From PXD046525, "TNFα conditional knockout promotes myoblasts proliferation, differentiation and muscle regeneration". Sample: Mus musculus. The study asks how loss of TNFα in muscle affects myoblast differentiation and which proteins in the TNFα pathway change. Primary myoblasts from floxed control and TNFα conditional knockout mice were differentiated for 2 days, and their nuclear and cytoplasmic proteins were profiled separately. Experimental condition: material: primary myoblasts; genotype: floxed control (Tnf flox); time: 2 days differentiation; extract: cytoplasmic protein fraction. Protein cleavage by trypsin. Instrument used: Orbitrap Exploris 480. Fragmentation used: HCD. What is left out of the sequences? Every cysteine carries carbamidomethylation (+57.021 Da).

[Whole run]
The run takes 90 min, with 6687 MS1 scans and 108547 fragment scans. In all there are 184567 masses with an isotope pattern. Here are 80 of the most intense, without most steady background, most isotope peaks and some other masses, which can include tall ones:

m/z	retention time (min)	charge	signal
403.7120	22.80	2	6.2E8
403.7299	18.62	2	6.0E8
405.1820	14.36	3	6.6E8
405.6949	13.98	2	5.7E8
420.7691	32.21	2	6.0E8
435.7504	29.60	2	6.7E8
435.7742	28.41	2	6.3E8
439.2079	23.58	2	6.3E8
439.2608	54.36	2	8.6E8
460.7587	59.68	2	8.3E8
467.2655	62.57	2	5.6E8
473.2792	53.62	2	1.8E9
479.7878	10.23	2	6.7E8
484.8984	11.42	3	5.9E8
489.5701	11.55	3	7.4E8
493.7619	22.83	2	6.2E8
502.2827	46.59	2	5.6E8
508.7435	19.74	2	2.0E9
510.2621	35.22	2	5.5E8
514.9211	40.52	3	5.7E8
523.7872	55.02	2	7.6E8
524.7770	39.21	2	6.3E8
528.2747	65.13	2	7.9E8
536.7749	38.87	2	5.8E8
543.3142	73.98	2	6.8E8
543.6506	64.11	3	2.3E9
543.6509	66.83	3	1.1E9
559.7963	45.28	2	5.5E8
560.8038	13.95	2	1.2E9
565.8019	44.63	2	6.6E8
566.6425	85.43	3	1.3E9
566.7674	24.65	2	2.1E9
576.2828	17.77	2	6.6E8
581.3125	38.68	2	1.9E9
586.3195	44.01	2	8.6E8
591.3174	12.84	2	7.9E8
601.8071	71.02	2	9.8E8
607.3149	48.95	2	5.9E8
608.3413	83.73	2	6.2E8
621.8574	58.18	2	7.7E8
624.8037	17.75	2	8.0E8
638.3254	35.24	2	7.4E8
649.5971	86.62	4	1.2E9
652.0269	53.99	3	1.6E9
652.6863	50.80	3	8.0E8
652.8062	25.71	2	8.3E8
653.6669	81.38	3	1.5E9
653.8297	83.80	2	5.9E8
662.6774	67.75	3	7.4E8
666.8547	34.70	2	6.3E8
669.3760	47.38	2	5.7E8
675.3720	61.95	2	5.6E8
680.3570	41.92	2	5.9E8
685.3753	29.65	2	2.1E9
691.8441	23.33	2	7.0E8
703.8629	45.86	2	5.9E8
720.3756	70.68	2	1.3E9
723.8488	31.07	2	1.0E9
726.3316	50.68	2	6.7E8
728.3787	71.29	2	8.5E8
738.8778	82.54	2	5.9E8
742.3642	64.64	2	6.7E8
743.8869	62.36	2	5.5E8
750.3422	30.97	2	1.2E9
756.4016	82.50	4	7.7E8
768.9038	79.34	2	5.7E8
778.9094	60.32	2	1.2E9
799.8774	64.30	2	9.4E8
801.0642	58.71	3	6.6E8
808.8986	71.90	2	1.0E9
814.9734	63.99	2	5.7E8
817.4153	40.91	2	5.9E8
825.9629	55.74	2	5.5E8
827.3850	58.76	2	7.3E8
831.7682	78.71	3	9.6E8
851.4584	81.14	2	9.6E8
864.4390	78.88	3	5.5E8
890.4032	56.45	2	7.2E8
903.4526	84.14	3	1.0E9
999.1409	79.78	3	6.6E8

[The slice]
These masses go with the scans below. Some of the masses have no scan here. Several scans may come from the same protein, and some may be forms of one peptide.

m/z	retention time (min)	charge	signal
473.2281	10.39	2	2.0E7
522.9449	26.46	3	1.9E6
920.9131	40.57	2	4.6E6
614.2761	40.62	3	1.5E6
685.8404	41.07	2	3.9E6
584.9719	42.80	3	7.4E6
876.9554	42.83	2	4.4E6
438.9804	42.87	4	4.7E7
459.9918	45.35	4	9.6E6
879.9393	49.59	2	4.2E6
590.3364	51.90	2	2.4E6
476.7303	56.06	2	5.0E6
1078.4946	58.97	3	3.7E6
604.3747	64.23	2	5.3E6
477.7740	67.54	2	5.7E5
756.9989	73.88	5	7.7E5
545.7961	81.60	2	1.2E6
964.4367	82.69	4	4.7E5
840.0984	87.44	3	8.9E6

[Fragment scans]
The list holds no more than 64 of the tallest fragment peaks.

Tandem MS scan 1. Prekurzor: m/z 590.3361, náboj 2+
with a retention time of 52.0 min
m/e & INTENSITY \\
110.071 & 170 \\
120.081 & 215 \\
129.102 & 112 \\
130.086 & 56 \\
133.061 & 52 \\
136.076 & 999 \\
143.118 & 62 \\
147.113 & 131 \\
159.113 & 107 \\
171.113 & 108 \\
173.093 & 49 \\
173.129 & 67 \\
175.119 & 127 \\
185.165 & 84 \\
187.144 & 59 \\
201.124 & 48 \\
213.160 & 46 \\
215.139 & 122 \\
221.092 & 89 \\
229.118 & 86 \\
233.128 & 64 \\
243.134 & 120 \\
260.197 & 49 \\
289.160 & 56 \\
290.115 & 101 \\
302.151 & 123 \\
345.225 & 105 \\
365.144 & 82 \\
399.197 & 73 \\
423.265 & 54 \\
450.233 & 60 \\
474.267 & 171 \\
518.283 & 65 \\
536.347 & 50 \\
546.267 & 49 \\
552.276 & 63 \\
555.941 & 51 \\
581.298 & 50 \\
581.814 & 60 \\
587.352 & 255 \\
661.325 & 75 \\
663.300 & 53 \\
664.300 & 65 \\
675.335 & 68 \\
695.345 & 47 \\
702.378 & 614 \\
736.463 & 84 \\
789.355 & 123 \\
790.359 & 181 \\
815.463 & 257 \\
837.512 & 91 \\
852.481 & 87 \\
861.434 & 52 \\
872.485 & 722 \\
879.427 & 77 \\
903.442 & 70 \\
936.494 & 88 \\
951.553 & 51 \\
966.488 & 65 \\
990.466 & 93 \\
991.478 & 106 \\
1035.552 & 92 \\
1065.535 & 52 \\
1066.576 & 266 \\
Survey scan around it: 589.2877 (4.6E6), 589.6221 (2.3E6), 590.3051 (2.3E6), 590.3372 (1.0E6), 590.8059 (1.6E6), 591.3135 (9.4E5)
Match: LN(+0.98)NTTVLYLK, 99%
Annotated peaks: [(136.076, "Imm-Y"), (1066.576, "y9"), (147.113, "y1"), (129.102, "y1-H2O"), (837.512, "y7"), (229.118, "b2"), (736.463, "y6"), (903.442, "b8-NH3"), (130.086, "y1-NH3"), (423.265, "y3"), (951.553, "y8"), (536.347, "y4"), (260.197, "y2"), (201.124, "a2")]

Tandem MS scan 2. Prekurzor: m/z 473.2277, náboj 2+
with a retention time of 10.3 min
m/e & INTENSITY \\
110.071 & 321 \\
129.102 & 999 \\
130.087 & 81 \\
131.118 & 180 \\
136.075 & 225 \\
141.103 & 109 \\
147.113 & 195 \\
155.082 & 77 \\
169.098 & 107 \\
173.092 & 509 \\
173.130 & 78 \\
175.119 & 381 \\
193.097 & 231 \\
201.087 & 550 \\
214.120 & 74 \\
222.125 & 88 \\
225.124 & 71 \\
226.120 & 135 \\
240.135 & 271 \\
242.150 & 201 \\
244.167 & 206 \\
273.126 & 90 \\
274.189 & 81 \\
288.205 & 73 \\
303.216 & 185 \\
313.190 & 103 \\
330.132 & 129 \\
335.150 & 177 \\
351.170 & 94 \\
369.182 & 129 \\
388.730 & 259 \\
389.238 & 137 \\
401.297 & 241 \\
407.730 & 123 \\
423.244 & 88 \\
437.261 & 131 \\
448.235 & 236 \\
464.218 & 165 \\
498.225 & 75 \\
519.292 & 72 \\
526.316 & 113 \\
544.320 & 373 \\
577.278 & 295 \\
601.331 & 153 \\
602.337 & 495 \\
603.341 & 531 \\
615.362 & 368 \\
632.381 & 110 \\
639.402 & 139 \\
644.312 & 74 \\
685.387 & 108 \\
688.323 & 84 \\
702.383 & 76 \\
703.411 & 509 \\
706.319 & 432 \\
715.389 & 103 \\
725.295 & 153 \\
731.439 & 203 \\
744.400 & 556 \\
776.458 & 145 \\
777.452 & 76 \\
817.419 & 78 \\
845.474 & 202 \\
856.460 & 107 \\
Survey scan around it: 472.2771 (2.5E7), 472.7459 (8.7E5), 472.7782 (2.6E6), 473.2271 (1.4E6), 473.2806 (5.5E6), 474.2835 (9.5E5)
Match: (-17.03)-QKEEICR, 99%
Annotated peaks: [(706.319, "y5"), (175.119, "y1"), (577.278, "y4"), (240.135, "b2"), (448.235, "y3"), (335.150, "y2"), (464.218, "precursor-H2O^2"), (369.182, "b3"), (351.170, "b3-H2O"), (222.125, "b2-H2O"), (498.225, "b4")]

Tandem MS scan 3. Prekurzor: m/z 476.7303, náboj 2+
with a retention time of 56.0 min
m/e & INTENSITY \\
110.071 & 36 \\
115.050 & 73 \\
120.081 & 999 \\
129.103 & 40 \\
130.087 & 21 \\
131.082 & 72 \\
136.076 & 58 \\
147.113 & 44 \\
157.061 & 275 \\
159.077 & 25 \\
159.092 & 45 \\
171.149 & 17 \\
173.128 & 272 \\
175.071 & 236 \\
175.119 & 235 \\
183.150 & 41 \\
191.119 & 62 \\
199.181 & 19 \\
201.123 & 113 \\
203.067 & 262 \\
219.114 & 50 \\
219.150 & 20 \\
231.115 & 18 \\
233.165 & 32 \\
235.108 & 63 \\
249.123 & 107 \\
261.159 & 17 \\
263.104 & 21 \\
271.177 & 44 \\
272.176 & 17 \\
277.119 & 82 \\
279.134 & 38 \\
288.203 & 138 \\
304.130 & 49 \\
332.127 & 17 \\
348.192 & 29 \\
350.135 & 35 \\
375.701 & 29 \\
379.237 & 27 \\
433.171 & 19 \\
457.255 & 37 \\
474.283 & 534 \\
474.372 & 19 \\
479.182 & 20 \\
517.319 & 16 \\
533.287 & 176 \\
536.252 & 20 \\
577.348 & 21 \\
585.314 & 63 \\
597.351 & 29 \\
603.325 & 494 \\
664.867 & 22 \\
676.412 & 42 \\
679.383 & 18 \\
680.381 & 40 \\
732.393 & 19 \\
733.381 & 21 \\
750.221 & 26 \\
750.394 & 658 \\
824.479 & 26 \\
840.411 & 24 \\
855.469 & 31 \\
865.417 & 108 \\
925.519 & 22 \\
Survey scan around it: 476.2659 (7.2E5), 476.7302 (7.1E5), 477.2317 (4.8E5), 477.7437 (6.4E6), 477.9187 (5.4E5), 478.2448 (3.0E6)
Match: SDFEWLR, 99%
Annotated peaks: [(120.081, "Imm-F"), (750.394, "y5"), (474.283, "y3"), (603.325, "y4"), (203.067, "b2"), (175.071, "a2"), (175.119, "y1"), (288.203, "y2"), (865.417, "y6"), (249.123, "int. FE-CO"), (277.119, "int. FE"), (585.314, "y4-H2O"), (235.108, "int. DF-CO"), (159.092, "Imm-W"), (271.177, "y2-NH3"), (457.255, "y3-NH3"), (350.135, "b3"), (375.701, "y5^2"), (263.104, "int. DF"), (479.182, "b4"), (332.127, "b3-H2O")]

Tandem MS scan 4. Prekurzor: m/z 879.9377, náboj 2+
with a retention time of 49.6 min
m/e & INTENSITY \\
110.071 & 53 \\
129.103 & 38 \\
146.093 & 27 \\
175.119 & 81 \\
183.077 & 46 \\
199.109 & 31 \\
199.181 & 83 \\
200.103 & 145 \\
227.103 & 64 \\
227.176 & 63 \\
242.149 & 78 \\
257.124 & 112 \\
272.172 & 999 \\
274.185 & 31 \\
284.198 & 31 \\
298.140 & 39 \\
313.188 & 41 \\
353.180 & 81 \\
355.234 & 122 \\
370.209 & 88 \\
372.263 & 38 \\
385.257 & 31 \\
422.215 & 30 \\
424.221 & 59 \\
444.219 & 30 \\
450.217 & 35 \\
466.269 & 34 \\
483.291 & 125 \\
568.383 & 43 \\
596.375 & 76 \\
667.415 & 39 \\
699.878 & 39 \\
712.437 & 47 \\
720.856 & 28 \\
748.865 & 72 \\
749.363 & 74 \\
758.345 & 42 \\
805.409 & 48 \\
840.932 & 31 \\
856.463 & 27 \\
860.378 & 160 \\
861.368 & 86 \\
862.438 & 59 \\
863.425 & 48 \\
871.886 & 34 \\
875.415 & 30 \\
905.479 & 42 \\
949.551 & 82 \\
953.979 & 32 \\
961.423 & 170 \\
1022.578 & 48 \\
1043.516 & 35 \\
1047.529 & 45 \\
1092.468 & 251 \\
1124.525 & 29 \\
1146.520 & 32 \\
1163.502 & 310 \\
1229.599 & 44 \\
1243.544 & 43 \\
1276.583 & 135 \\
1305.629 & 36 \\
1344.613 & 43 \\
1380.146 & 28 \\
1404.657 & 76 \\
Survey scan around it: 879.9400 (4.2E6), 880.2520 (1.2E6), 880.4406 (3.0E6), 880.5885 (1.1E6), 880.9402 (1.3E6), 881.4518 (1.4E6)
Match: LLQQLAMTGTEEGDPR, 99%
Annotated peaks: [(272.172, "y2"), (1163.502, "y11"), (1092.468, "y10"), (961.423, "y9"), (860.378, "y8"), (1276.583, "y12"), (483.291, "b4"), (355.234, "b3"), (257.124, "int. QQ"), (370.209, "int. LQQ"), (199.181, "a2"), (175.119, "y1"), (242.149, "int. LQ"), (596.375, "b5"), (1404.657, "y13"), (227.176, "b2"), (568.383, "a5"), (758.345, "y14-NH3^2"), (313.188, "int. QLA"), (667.415, "b6"), (466.269, "b4-NH3"), (444.219, "y4")]

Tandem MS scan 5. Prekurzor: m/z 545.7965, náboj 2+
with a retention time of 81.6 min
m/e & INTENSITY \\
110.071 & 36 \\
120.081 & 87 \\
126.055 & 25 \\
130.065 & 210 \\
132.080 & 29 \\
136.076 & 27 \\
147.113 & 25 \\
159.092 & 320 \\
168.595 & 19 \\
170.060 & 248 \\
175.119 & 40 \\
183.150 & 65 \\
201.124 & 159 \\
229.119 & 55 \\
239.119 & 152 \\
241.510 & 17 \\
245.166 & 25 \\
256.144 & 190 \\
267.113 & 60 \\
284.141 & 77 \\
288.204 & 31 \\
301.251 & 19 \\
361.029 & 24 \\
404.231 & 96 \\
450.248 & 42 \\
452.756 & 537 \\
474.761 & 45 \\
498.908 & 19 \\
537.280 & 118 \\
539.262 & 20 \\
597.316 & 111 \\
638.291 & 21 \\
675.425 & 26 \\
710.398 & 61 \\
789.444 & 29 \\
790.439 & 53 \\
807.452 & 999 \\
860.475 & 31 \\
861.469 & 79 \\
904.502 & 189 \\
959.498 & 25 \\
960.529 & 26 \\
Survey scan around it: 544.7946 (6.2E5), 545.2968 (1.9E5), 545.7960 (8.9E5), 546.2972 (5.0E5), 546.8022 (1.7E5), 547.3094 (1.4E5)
Match: WPPIFFGAR, 99%
Annotated peaks: [(807.452, "y7"), (452.756, "y8^2"), (159.092, "Imm-W"), (256.144, "a2"), (904.502, "y8"), (537.280, "precursor-NH3^2"), (597.316, "y5"), (404.231, "y7^2"), (120.081, "Imm-F"), (284.141, "b2"), (710.398, "y6"), (450.248, "y4"), (175.119, "y1")]

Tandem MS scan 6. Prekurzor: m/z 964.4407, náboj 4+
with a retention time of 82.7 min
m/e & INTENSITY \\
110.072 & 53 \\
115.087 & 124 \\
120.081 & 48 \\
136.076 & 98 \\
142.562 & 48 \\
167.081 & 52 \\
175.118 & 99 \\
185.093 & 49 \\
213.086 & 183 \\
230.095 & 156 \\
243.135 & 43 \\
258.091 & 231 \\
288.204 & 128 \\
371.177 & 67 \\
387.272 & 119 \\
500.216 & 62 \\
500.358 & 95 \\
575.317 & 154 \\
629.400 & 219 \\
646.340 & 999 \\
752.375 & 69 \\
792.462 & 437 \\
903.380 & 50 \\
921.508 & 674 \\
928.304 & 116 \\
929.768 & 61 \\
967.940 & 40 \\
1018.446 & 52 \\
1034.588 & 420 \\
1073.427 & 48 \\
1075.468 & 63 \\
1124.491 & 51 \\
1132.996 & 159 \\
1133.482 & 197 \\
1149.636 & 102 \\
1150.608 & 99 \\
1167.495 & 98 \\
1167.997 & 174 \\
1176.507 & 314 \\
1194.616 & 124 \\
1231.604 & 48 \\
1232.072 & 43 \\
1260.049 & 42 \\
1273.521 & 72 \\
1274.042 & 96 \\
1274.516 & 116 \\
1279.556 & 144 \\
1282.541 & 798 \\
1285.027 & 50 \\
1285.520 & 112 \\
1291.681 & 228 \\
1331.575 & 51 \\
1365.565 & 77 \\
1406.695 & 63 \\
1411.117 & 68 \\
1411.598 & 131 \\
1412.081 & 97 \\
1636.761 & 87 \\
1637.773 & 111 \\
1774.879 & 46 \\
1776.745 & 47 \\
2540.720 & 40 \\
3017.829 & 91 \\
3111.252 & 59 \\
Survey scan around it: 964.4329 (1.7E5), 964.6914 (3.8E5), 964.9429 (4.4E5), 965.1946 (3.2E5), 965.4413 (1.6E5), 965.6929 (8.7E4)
Match: SSDFITHDFTQPFIHCTDDSPDPCIEYELVLR, 99%
Annotated peaks: [(646.340, "y10^2"), (1282.541, "b22^2"), (921.508, "y7"), (792.462, "y6"), (1034.588, "y8"), (1176.507, "b20^2"), (258.091, "int. PC"), (1291.681, "y10"), (629.400, "y5"), (1133.482, "b10-H2O"), (213.086, "int. PD"), (1167.997, "b20-NH3^2"), (1132.996, "b19^2"), (230.095, "int. PC-CO"), (1279.556, "b11"), (288.204, "y2"), (1194.616, "y9"), (387.272, "y3"), (1637.773, "b14 13C"), (175.118, "y1"), (136.076, "Imm-Y"), (1167.495, "b20-H2O^2"), (1274.042, "b22-NH3^2"), (500.358, "y4"), (1636.761, "b14"), (1273.521, "b22-H2O^2"), (752.375, "y12^2"), (371.177, "int. PCI"), (1406.695, "y11"), (1075.468, "b18^2"), (500.216, "int. PCIE"), (110.072, "Imm-H"), (167.081, "int. SP-H2O"), (903.380, "b8"), (185.093, "int. SP"), (120.081, "Imm-F"), (243.135, "int. IE")]

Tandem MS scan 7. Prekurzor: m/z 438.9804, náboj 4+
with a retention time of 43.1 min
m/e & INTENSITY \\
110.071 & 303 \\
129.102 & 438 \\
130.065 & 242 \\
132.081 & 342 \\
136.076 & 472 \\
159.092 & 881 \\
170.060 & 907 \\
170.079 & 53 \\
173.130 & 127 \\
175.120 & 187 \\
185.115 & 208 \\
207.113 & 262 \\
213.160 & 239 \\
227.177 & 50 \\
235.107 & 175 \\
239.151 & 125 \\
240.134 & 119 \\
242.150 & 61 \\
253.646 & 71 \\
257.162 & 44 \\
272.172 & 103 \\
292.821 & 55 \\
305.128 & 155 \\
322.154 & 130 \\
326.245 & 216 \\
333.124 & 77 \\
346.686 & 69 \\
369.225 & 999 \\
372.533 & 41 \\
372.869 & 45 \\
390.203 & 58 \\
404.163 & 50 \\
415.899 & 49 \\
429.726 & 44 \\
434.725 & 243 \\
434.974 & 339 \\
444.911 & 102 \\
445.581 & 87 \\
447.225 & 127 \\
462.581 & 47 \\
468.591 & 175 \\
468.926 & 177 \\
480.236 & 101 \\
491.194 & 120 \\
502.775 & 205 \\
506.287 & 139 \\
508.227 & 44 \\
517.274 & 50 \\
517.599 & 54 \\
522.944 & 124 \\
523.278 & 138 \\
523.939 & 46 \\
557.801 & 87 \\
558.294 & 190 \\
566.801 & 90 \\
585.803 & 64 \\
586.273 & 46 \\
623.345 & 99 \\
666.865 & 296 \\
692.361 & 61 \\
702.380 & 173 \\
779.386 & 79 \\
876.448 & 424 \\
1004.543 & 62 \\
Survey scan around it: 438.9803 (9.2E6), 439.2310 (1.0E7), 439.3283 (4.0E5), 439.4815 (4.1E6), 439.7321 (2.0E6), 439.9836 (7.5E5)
Match: WYASLQKPSWHPPR, 99%
Annotated peaks: [(369.225, "y3"), (159.092, "Imm-W"), (136.076, "Imm-Y"), (876.448, "y7"), (434.974, "precursor-NH3^4 13C"), (110.071, "Imm-H"), (666.865, "y11^2"), (207.113, "int. YA-CO"), (434.725, "precursor-NH3^4"), (185.115, "y3^2"), (502.775, "y8^2"), (558.294, "y9-NH3^2"), (175.120, "y1"), (468.926, "y12^3 13C"), (468.591, "y12^3"), (235.107, "int. YA"), (702.380, "y12^2"), (506.287, "y4"), (523.278, "y13^3 13C"), (322.154, "a2"), (522.944, "y13^3"), (272.172, "y2"), (444.911, "y11^3"), (623.345, "y10^2"), (566.801, "y9^2"), (557.801, "y9-H2O^2"), (779.386, "y6"), (253.646, "y4^2"), (346.686, "y5^2"), (1004.543, "y8"), (242.150, "int. LQ"), (692.361, "y5"), (390.203, "y6^2"), (292.821, "y7^3"), (415.899, "y10^3"), (257.162, "int. QK"), (508.227, "b4"), (429.726, "y7-H2O^2")]

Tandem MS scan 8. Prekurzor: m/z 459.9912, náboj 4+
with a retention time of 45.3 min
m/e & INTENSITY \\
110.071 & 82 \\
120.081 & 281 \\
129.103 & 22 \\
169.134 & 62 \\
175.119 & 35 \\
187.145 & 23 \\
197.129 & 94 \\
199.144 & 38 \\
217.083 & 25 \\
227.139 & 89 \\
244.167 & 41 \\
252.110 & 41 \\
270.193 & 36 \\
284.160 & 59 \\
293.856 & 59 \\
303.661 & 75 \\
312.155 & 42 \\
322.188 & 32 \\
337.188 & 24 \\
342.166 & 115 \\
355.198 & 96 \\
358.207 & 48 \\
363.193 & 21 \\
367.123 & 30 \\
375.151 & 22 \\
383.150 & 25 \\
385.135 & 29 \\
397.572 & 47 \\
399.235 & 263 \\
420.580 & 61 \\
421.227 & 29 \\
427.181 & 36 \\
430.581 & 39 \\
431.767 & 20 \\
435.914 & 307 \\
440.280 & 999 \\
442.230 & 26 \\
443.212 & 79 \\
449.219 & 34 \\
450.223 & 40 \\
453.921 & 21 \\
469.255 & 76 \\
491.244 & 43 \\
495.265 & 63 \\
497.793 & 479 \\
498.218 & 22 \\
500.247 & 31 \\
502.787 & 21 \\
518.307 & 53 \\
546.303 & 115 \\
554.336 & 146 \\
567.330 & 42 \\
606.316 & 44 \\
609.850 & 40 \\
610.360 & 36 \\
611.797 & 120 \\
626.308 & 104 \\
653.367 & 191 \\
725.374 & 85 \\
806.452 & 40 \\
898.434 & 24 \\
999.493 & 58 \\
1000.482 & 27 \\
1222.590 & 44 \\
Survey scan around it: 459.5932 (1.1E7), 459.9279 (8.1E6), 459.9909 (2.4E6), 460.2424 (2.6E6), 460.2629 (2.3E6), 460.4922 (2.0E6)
Match: EGSPALGLLGGSQAAQPGAR, 40%
Annotated peaks: [(725.374, "b8"), (999.493, "y11"), (491.244, "y11-H2O^2"), (175.119, "y1"), (500.247, "y11^2")]

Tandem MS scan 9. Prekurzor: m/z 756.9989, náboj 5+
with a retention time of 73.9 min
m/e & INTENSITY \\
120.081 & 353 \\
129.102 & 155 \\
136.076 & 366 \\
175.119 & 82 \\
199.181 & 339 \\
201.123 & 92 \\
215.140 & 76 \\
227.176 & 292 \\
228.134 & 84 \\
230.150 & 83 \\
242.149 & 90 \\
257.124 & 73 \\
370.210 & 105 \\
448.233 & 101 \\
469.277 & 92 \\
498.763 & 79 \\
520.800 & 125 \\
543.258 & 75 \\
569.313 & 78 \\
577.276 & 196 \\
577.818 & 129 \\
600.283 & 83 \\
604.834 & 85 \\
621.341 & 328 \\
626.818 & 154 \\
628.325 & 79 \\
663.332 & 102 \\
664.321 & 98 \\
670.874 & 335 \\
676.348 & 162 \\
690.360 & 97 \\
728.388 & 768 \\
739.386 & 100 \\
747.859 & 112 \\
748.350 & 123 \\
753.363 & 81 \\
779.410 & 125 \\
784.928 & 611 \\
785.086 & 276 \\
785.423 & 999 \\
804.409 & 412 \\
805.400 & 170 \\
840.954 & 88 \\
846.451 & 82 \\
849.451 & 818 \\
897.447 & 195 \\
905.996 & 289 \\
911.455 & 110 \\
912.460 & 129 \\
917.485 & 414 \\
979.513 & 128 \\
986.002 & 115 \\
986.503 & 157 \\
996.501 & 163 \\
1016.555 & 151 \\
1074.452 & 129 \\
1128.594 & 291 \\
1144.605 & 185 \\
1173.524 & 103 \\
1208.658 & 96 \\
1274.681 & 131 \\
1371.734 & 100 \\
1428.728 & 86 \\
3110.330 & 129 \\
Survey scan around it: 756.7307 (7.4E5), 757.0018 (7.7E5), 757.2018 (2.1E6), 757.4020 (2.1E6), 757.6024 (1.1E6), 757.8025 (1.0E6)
Match: LITKPQNLNDAYGPPSNFLEIDVSNPQTVGVGR(+14.02)GR, 35%
Annotated peaks: [(785.423, "y15^2 13C"), (849.451, "y16^2"), (728.388, "y14^2"), (784.928, "y15^2"), (136.076, "Imm-Y"), (120.081, "Imm-F"), (199.181, "a2"), (670.874, "y13^2"), (621.341, "y12^2"), (227.176, "b2"), (1128.594, "y21^2"), (905.996, "y17^2"), (785.086, "y22^3"), (986.503, "b18^2 13C"), (912.460, "b17^2"), (577.818, "y11^2"), (979.513, "y18^2"), (520.800, "y10^2"), (986.002, "b18^2"), (1371.734, "b12"), (1208.658, "b11"), (201.123, "int. TV"), (840.954, "y16-NH3^2"), (1428.728, "b13"), (604.834, "b11^2"), (228.134, "int. NL"), (230.150, "int. TK"), (175.119, "y1"), (846.451, "b16-H2O^2"), (569.313, "b10^2"), (215.140, "int. IT"), (543.258, "int. PPSNF")]

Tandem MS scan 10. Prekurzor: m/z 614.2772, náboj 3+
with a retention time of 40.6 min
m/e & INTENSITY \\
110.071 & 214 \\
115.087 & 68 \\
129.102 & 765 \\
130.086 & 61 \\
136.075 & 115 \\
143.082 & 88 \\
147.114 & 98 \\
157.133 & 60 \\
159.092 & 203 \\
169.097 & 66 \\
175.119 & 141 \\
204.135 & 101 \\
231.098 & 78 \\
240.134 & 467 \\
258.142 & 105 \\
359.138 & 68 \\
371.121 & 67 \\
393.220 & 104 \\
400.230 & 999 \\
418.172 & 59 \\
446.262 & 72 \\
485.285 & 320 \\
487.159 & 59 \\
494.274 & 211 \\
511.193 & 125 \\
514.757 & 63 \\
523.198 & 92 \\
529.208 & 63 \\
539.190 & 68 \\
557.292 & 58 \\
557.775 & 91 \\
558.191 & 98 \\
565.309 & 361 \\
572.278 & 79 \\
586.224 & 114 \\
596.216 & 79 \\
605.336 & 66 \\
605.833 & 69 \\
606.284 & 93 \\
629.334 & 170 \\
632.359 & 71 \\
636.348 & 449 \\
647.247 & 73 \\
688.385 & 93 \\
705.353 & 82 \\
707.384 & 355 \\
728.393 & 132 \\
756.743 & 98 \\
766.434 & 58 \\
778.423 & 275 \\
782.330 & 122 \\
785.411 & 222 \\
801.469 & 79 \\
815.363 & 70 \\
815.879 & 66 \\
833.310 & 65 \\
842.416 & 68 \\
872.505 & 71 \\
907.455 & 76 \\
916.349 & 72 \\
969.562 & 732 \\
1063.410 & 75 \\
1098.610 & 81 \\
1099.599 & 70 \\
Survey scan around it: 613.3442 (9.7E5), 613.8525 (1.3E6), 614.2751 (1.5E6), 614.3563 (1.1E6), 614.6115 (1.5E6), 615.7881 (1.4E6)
Match: ESGCAAAGETEAAAATAFR, 99%
Annotated peaks: [(636.348, "y6"), (565.309, "y5"), (707.384, "y7"), (778.423, "y8"), (494.274, "y4"), (175.119, "y1"), (1063.410, "b11"), (647.247, "b7"), (916.349, "b10-H2O"), (833.310, "b9"), (487.159, "b5-H2O")]
Likely co-fragmented peptide: KEPALLELEGK/2 at m/z 613.85, with y1 147.114, y2 204.135, y4 446.262, y6 688.385, y7 801.469, y8 872.505, y9 969.562, y10 1098.610

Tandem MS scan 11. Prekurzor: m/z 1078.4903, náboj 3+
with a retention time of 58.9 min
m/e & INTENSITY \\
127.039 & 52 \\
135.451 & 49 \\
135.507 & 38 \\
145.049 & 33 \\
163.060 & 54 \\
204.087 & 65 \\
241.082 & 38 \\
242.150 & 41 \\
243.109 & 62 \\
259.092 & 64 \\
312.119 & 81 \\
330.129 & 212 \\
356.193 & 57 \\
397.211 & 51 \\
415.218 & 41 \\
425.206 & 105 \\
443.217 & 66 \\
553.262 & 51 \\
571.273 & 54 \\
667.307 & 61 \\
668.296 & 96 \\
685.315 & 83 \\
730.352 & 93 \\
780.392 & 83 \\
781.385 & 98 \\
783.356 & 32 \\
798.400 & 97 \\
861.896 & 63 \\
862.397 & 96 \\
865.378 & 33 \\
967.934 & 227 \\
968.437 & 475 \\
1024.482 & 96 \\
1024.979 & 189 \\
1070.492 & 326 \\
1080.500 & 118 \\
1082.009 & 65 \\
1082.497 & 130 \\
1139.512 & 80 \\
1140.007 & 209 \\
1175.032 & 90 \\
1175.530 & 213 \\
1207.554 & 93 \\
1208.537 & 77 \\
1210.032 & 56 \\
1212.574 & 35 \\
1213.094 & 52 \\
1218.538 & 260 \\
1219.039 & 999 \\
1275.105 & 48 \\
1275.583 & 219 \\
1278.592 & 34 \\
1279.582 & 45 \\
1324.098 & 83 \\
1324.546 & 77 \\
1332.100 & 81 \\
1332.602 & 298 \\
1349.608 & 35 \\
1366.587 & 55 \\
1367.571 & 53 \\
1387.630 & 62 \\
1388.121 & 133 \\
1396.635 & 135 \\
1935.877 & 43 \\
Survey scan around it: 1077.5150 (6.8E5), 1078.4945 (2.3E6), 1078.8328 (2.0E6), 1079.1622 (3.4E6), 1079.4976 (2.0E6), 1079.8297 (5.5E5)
Match: EEALQNISADDLPDSASQAAHPQDSAFSYR, 99%
Annotated peaks: [(968.437, "y18^2 13C"), (1070.492, "y9"), (1332.602, "y12-NH3"), (1218.538, "y23^2"), (967.934, "y18^2"), (1175.530, "y22^2 13C"), (330.129, "b3"), (1140.007, "y21^2 13C"), (1024.979, "y19^2 13C"), (1388.121, "y26-NH3^2 13C"), (1082.497, "b21^2"), (425.206, "y3"), (781.385, "b7-NH3"), (798.400, "b7"), (862.397, "y16^2 13C"), (1024.482, "y19^2"), (668.296, "b6-NH3"), (1207.554, "y10"), (730.352, "y6"), (1175.032, "y22^2"), (780.392, "b7-H2O"), (685.315, "b6"), (312.119, "b3-H2O"), (1332.100, "y25^2"), (1139.512, "y21^2"), (443.217, "b4"), (1082.009, "y20^2"), (259.092, "b2"), (861.896, "y16^2"), (243.109, "int. QN"), (1387.630, "y26-NH3^2"), (667.307, "b6-H2O"), (356.193, "int. LQN"), (1210.032, "y23-NH3^2"), (571.273, "b5"), (553.262, "b5-H2O"), (242.150, "int. LQ"), (415.218, "a4"), (241.082, "b2-H2O"), (1349.608, "y12"), (1278.592, "y11")]

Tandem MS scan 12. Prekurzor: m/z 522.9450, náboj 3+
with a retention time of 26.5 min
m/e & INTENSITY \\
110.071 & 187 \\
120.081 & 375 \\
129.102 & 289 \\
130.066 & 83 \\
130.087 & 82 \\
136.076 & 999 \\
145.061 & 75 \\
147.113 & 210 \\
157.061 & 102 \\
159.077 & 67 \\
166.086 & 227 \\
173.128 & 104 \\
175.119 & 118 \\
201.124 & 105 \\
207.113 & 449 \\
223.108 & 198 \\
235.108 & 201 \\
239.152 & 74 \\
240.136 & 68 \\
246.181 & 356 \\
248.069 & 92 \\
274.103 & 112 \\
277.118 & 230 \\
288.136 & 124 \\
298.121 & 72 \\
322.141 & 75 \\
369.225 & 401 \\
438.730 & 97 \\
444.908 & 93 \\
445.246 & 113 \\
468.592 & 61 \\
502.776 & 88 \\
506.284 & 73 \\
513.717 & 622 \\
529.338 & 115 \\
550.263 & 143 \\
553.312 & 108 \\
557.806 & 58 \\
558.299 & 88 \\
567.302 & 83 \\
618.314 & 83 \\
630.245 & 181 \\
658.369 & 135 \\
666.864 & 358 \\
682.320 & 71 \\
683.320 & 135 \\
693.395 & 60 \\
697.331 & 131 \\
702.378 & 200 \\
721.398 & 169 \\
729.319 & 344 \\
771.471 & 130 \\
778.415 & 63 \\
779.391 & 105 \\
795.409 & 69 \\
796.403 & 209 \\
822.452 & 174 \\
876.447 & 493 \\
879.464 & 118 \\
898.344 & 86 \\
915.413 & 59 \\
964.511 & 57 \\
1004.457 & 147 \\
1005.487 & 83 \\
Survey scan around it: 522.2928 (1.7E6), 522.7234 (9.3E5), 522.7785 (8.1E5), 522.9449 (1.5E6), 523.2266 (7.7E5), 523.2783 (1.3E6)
Relative to scan 7, this peptide measures about 186.08 Da lighter. Shared peaks include scan 7's y4, y6, y7, y8^2, y11^2, y11^3, y12^2 and y12^3. Shifted by that mass: that scan's b4 to 322.141 (b3 here).
Match: YASLQKPSWHPPR, 99%
Annotated peaks: [(136.076, "Imm-Y"), (876.447, "y7"), (207.113, "a2"), (369.225, "y3"), (666.864, "y11^2"), (235.108, "b2"), (702.378, "y12^2"), (110.071, "Imm-H"), (175.119, "y1"), (445.246, "y11^3 13C"), (779.391, "y6"), (438.730, "y7^2"), (444.908, "y11^3"), (502.776, "y8^2"), (322.141, "b3"), (506.284, "y4"), (468.592, "y12^3"), (557.806, "y9-H2O^2")]

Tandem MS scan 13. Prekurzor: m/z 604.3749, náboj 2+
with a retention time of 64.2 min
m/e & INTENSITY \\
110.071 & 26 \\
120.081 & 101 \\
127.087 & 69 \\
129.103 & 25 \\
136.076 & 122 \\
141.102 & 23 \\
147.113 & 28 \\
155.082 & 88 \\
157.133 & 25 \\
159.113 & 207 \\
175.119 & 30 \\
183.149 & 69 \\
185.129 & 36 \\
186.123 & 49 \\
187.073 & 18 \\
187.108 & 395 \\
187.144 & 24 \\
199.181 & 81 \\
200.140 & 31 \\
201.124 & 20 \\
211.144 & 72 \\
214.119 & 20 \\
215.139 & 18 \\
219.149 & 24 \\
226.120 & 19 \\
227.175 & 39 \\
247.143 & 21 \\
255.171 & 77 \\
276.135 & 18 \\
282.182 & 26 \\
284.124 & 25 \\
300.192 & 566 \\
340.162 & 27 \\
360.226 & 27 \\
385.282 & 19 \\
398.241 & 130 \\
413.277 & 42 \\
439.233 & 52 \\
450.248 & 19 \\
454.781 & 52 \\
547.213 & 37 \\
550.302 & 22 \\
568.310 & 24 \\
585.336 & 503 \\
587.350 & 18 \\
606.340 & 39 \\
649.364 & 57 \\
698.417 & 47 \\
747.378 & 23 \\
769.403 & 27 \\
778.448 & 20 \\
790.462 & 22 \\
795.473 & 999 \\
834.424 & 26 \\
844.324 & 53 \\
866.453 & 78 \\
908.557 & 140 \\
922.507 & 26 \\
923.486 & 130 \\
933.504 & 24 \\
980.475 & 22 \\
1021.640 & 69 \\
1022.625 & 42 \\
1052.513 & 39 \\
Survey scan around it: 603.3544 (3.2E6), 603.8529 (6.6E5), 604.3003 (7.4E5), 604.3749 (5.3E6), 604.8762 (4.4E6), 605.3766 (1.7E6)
Match: SVILPLPQNVK, 99%
Annotated peaks: [(795.473, "y7"), (300.192, "b3"), (585.336, "y5"), (187.108, "b2"), (159.113, "a2"), (908.557, "y8"), (398.241, "y7^2"), (199.181, "int. IL-CO"), (211.144, "int. LP"), (183.149, "int. LP-CO"), (1021.640, "y9"), (649.364, "int. PLPQNV"), (439.233, "int. PQNV"), (454.781, "y8^2"), (186.123, "int. NV-CO"), (698.417, "y6"), (413.277, "b4"), (227.175, "int. IL"), (147.113, "y1"), (340.162, "int. PQN"), (360.226, "y3"), (282.182, "b3-H2O"), (129.103, "y1-H2O"), (568.310, "y5-NH3"), (550.302, "int. PLPQN"), (214.119, "int. NV"), (778.448, "y7-NH3"), (385.282, "a4"), (226.120, "int. PQ")]

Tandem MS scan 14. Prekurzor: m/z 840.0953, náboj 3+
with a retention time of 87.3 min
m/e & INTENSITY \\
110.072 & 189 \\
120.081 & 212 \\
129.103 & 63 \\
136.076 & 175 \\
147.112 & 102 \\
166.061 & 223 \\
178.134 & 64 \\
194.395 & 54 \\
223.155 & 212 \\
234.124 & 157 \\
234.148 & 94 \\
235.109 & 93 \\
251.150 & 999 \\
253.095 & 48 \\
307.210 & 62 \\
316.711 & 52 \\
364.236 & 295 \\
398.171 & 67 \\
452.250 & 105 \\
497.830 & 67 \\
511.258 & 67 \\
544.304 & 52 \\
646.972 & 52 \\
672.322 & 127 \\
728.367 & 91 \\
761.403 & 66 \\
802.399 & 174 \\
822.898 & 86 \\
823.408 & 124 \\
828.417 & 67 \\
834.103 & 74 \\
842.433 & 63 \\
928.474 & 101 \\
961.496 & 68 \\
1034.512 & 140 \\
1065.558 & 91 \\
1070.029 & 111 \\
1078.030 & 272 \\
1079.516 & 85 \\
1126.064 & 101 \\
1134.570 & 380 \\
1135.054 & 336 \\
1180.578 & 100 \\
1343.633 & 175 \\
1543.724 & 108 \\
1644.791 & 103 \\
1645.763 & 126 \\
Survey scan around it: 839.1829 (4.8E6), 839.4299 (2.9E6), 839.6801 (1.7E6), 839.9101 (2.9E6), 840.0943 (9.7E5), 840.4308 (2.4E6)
Match: LHLSFYLTSIYDHSIFEAFSK, 65% or IHLSFYLTSIYDHSIFEAFSK, 30%
I/L variants: identical fragment masses.
Annotated peaks (top candidate): [(251.150, "b2"), (1134.570, "y19^2"), (364.236, "b3"), (1078.030, "y18^2"), (223.155, "a2"), (120.081, "Imm-F"), (110.072, "Imm-H"), (1343.633, "y11"), (136.076, "Imm-Y"), (802.399, "y20^3"), (1034.512, "y17^2"), (672.322, "y11^2"), (1543.724, "y13"), (452.250, "y4"), (1644.791, "y14"), (147.112, "y1"), (1126.064, "y19-NH3^2"), (928.474, "y8"), (1180.578, "y10"), (234.148, "y2"), (235.109, "int. SF"), (728.367, "y6"), (822.898, "y14^2"), (834.103, "precursor-H2O^3"), (398.171, "int. SFY"), (511.258, "int. LSFY"), (761.403, "b6"), (129.103, "y1-H2O"), (253.095, "int. DH")]

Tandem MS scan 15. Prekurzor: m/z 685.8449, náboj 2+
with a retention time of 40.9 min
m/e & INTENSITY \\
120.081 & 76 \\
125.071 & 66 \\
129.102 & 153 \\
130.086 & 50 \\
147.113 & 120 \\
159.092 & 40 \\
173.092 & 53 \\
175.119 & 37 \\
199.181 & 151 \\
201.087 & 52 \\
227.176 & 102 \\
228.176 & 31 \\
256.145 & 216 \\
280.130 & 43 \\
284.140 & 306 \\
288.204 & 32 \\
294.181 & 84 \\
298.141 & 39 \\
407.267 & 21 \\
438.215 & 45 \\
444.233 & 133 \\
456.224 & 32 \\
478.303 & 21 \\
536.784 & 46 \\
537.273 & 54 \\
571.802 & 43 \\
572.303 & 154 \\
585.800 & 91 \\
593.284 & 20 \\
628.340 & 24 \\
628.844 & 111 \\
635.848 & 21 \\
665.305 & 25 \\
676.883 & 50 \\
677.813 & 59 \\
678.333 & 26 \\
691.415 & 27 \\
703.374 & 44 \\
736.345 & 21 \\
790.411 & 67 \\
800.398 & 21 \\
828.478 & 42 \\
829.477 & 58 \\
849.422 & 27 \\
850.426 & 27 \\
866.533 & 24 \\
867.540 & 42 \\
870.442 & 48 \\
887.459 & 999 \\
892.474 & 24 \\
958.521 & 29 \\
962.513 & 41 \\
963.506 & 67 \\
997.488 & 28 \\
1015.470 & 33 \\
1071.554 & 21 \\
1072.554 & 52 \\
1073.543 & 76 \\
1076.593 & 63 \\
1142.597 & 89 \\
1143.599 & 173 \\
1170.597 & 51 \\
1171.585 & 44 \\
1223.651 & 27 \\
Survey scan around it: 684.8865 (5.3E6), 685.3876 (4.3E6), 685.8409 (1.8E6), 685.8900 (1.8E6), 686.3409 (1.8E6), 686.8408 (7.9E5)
Match: EAPWPSAQSEIR, 90%
Annotated peaks: [(887.459, "y8"), (444.233, "y8^2"), (585.800, "y10^2"), (1073.543, "y9"), (790.411, "y7"), (537.273, "y9^2"), (173.092, "a2"), (201.087, "b2"), (1170.597, "y10"), (870.442, "y8-NH3"), (703.374, "y6"), (280.130, "b3-H2O"), (159.092, "Imm-W"), (298.141, "b3"), (175.119, "y1"), (288.204, "y2")]

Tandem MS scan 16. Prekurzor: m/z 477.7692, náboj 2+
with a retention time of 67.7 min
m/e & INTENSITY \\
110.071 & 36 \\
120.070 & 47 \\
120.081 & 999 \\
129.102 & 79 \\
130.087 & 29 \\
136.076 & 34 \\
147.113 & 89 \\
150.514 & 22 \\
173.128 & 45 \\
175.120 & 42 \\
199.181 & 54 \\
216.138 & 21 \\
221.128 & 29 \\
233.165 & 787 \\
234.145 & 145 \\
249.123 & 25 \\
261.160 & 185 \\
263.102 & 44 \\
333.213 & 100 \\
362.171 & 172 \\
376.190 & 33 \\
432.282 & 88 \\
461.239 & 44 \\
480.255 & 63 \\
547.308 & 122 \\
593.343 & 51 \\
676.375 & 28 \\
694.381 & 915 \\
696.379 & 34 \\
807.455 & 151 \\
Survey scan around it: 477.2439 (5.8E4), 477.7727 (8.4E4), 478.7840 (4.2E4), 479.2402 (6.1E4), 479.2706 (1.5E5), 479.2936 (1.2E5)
Match: FLFDVVSK, 99%
Annotated peaks: [(120.081, "Imm-F"), (694.381, "y6"), (233.165, "a2"), (261.160, "b2"), (362.171, "int. FDV"), (807.455, "y7"), (234.145, "y2"), (547.308, "y5"), (333.213, "y3"), (147.113, "y1"), (432.282, "y4"), (129.102, "y1-H2O"), (263.102, "int. FD"), (461.239, "int. FDVV"), (130.087, "y1-NH3"), (216.138, "y2-H2O")]

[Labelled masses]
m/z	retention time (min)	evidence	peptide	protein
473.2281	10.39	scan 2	(-17.03)-QKEEICR	Cdc123
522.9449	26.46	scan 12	YASLQKPSWHPPR	Tspo
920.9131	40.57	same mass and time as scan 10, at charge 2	ESGCAAAGETEAAAATAFR	Fam177a1
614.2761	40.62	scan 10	ESGCAAAGETEAAAATAFR	Fam177a1
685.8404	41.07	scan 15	EAPWPSAQSEIR	Gapvd1
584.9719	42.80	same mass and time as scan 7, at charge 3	WYASLQKPSWHPPR	Tspo
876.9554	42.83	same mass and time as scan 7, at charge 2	WYASLQKPSWHPPR	Tspo
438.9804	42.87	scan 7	WYASLQKPSWHPPR	Tspo
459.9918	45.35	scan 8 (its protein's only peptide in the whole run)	EGSPALGLLGGSQAAQPGAR (only a guess)	Itpkb, if the peptide is right (rests on one peptide)
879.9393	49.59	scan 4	LLQQLAMTGTEEGDPR	Gapvd1
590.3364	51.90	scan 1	LN(+0.98)NTTVLYLK	Rragc (or a close relative)
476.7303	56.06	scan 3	SDFEWLR	Snx3
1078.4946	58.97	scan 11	EEALQNISADDLPDSASQAAHPQDSAFSYR	Gapvd1
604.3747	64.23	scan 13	SVILPLPQNVK	Cdc123
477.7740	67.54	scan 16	FLFDVVSK	Rragc (or a close relative)
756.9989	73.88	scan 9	LITKPQNLNDAYGPPSNFLEIDVSNPQTVGVGR(+14.02)GR (only a guess)	Snx3, if the peptide is right
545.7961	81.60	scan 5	WPPIFFGAR	Tspo
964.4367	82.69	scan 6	SSDFITHDFTQPFIHCTDDSPDPCIEYELVLR	Cdc123
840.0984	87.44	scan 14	LHLSFYLTSIYDHSIFEAFSK (I or L uncertain)	Rragc (or a close relative)

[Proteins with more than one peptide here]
- Scans 1, 14 and 16: 3 peptides of Ras-related GTP-binding protein C (Rragc, Q99K70). These scans cover residues 210-230, 259-266 and 319-328 of its 398 residues. Each could also come from a close relative.
- Scans 2, 6 and 13: 3 peptides of Translation initiation factor eIF2 assembly protein (Cdc123, Q8CII2). These scans cover residues 25-35, 136-167 and 205-211 of its 336 residues.
- Scans 4, 11 and 15: 3 peptides of GTPase-activating protein and VPS9 domain-containing protein 1 (Gapvd1, Q6PAR5). These scans cover residues 347-362, 1069-1098 and 1351-1362 of its 1458 residues.
- Scans 5, 7 and 12: 3 peptides of Translocator protein (Tspo, P50637). These scans cover residues 33-46 and 95-103 of its 169 residues.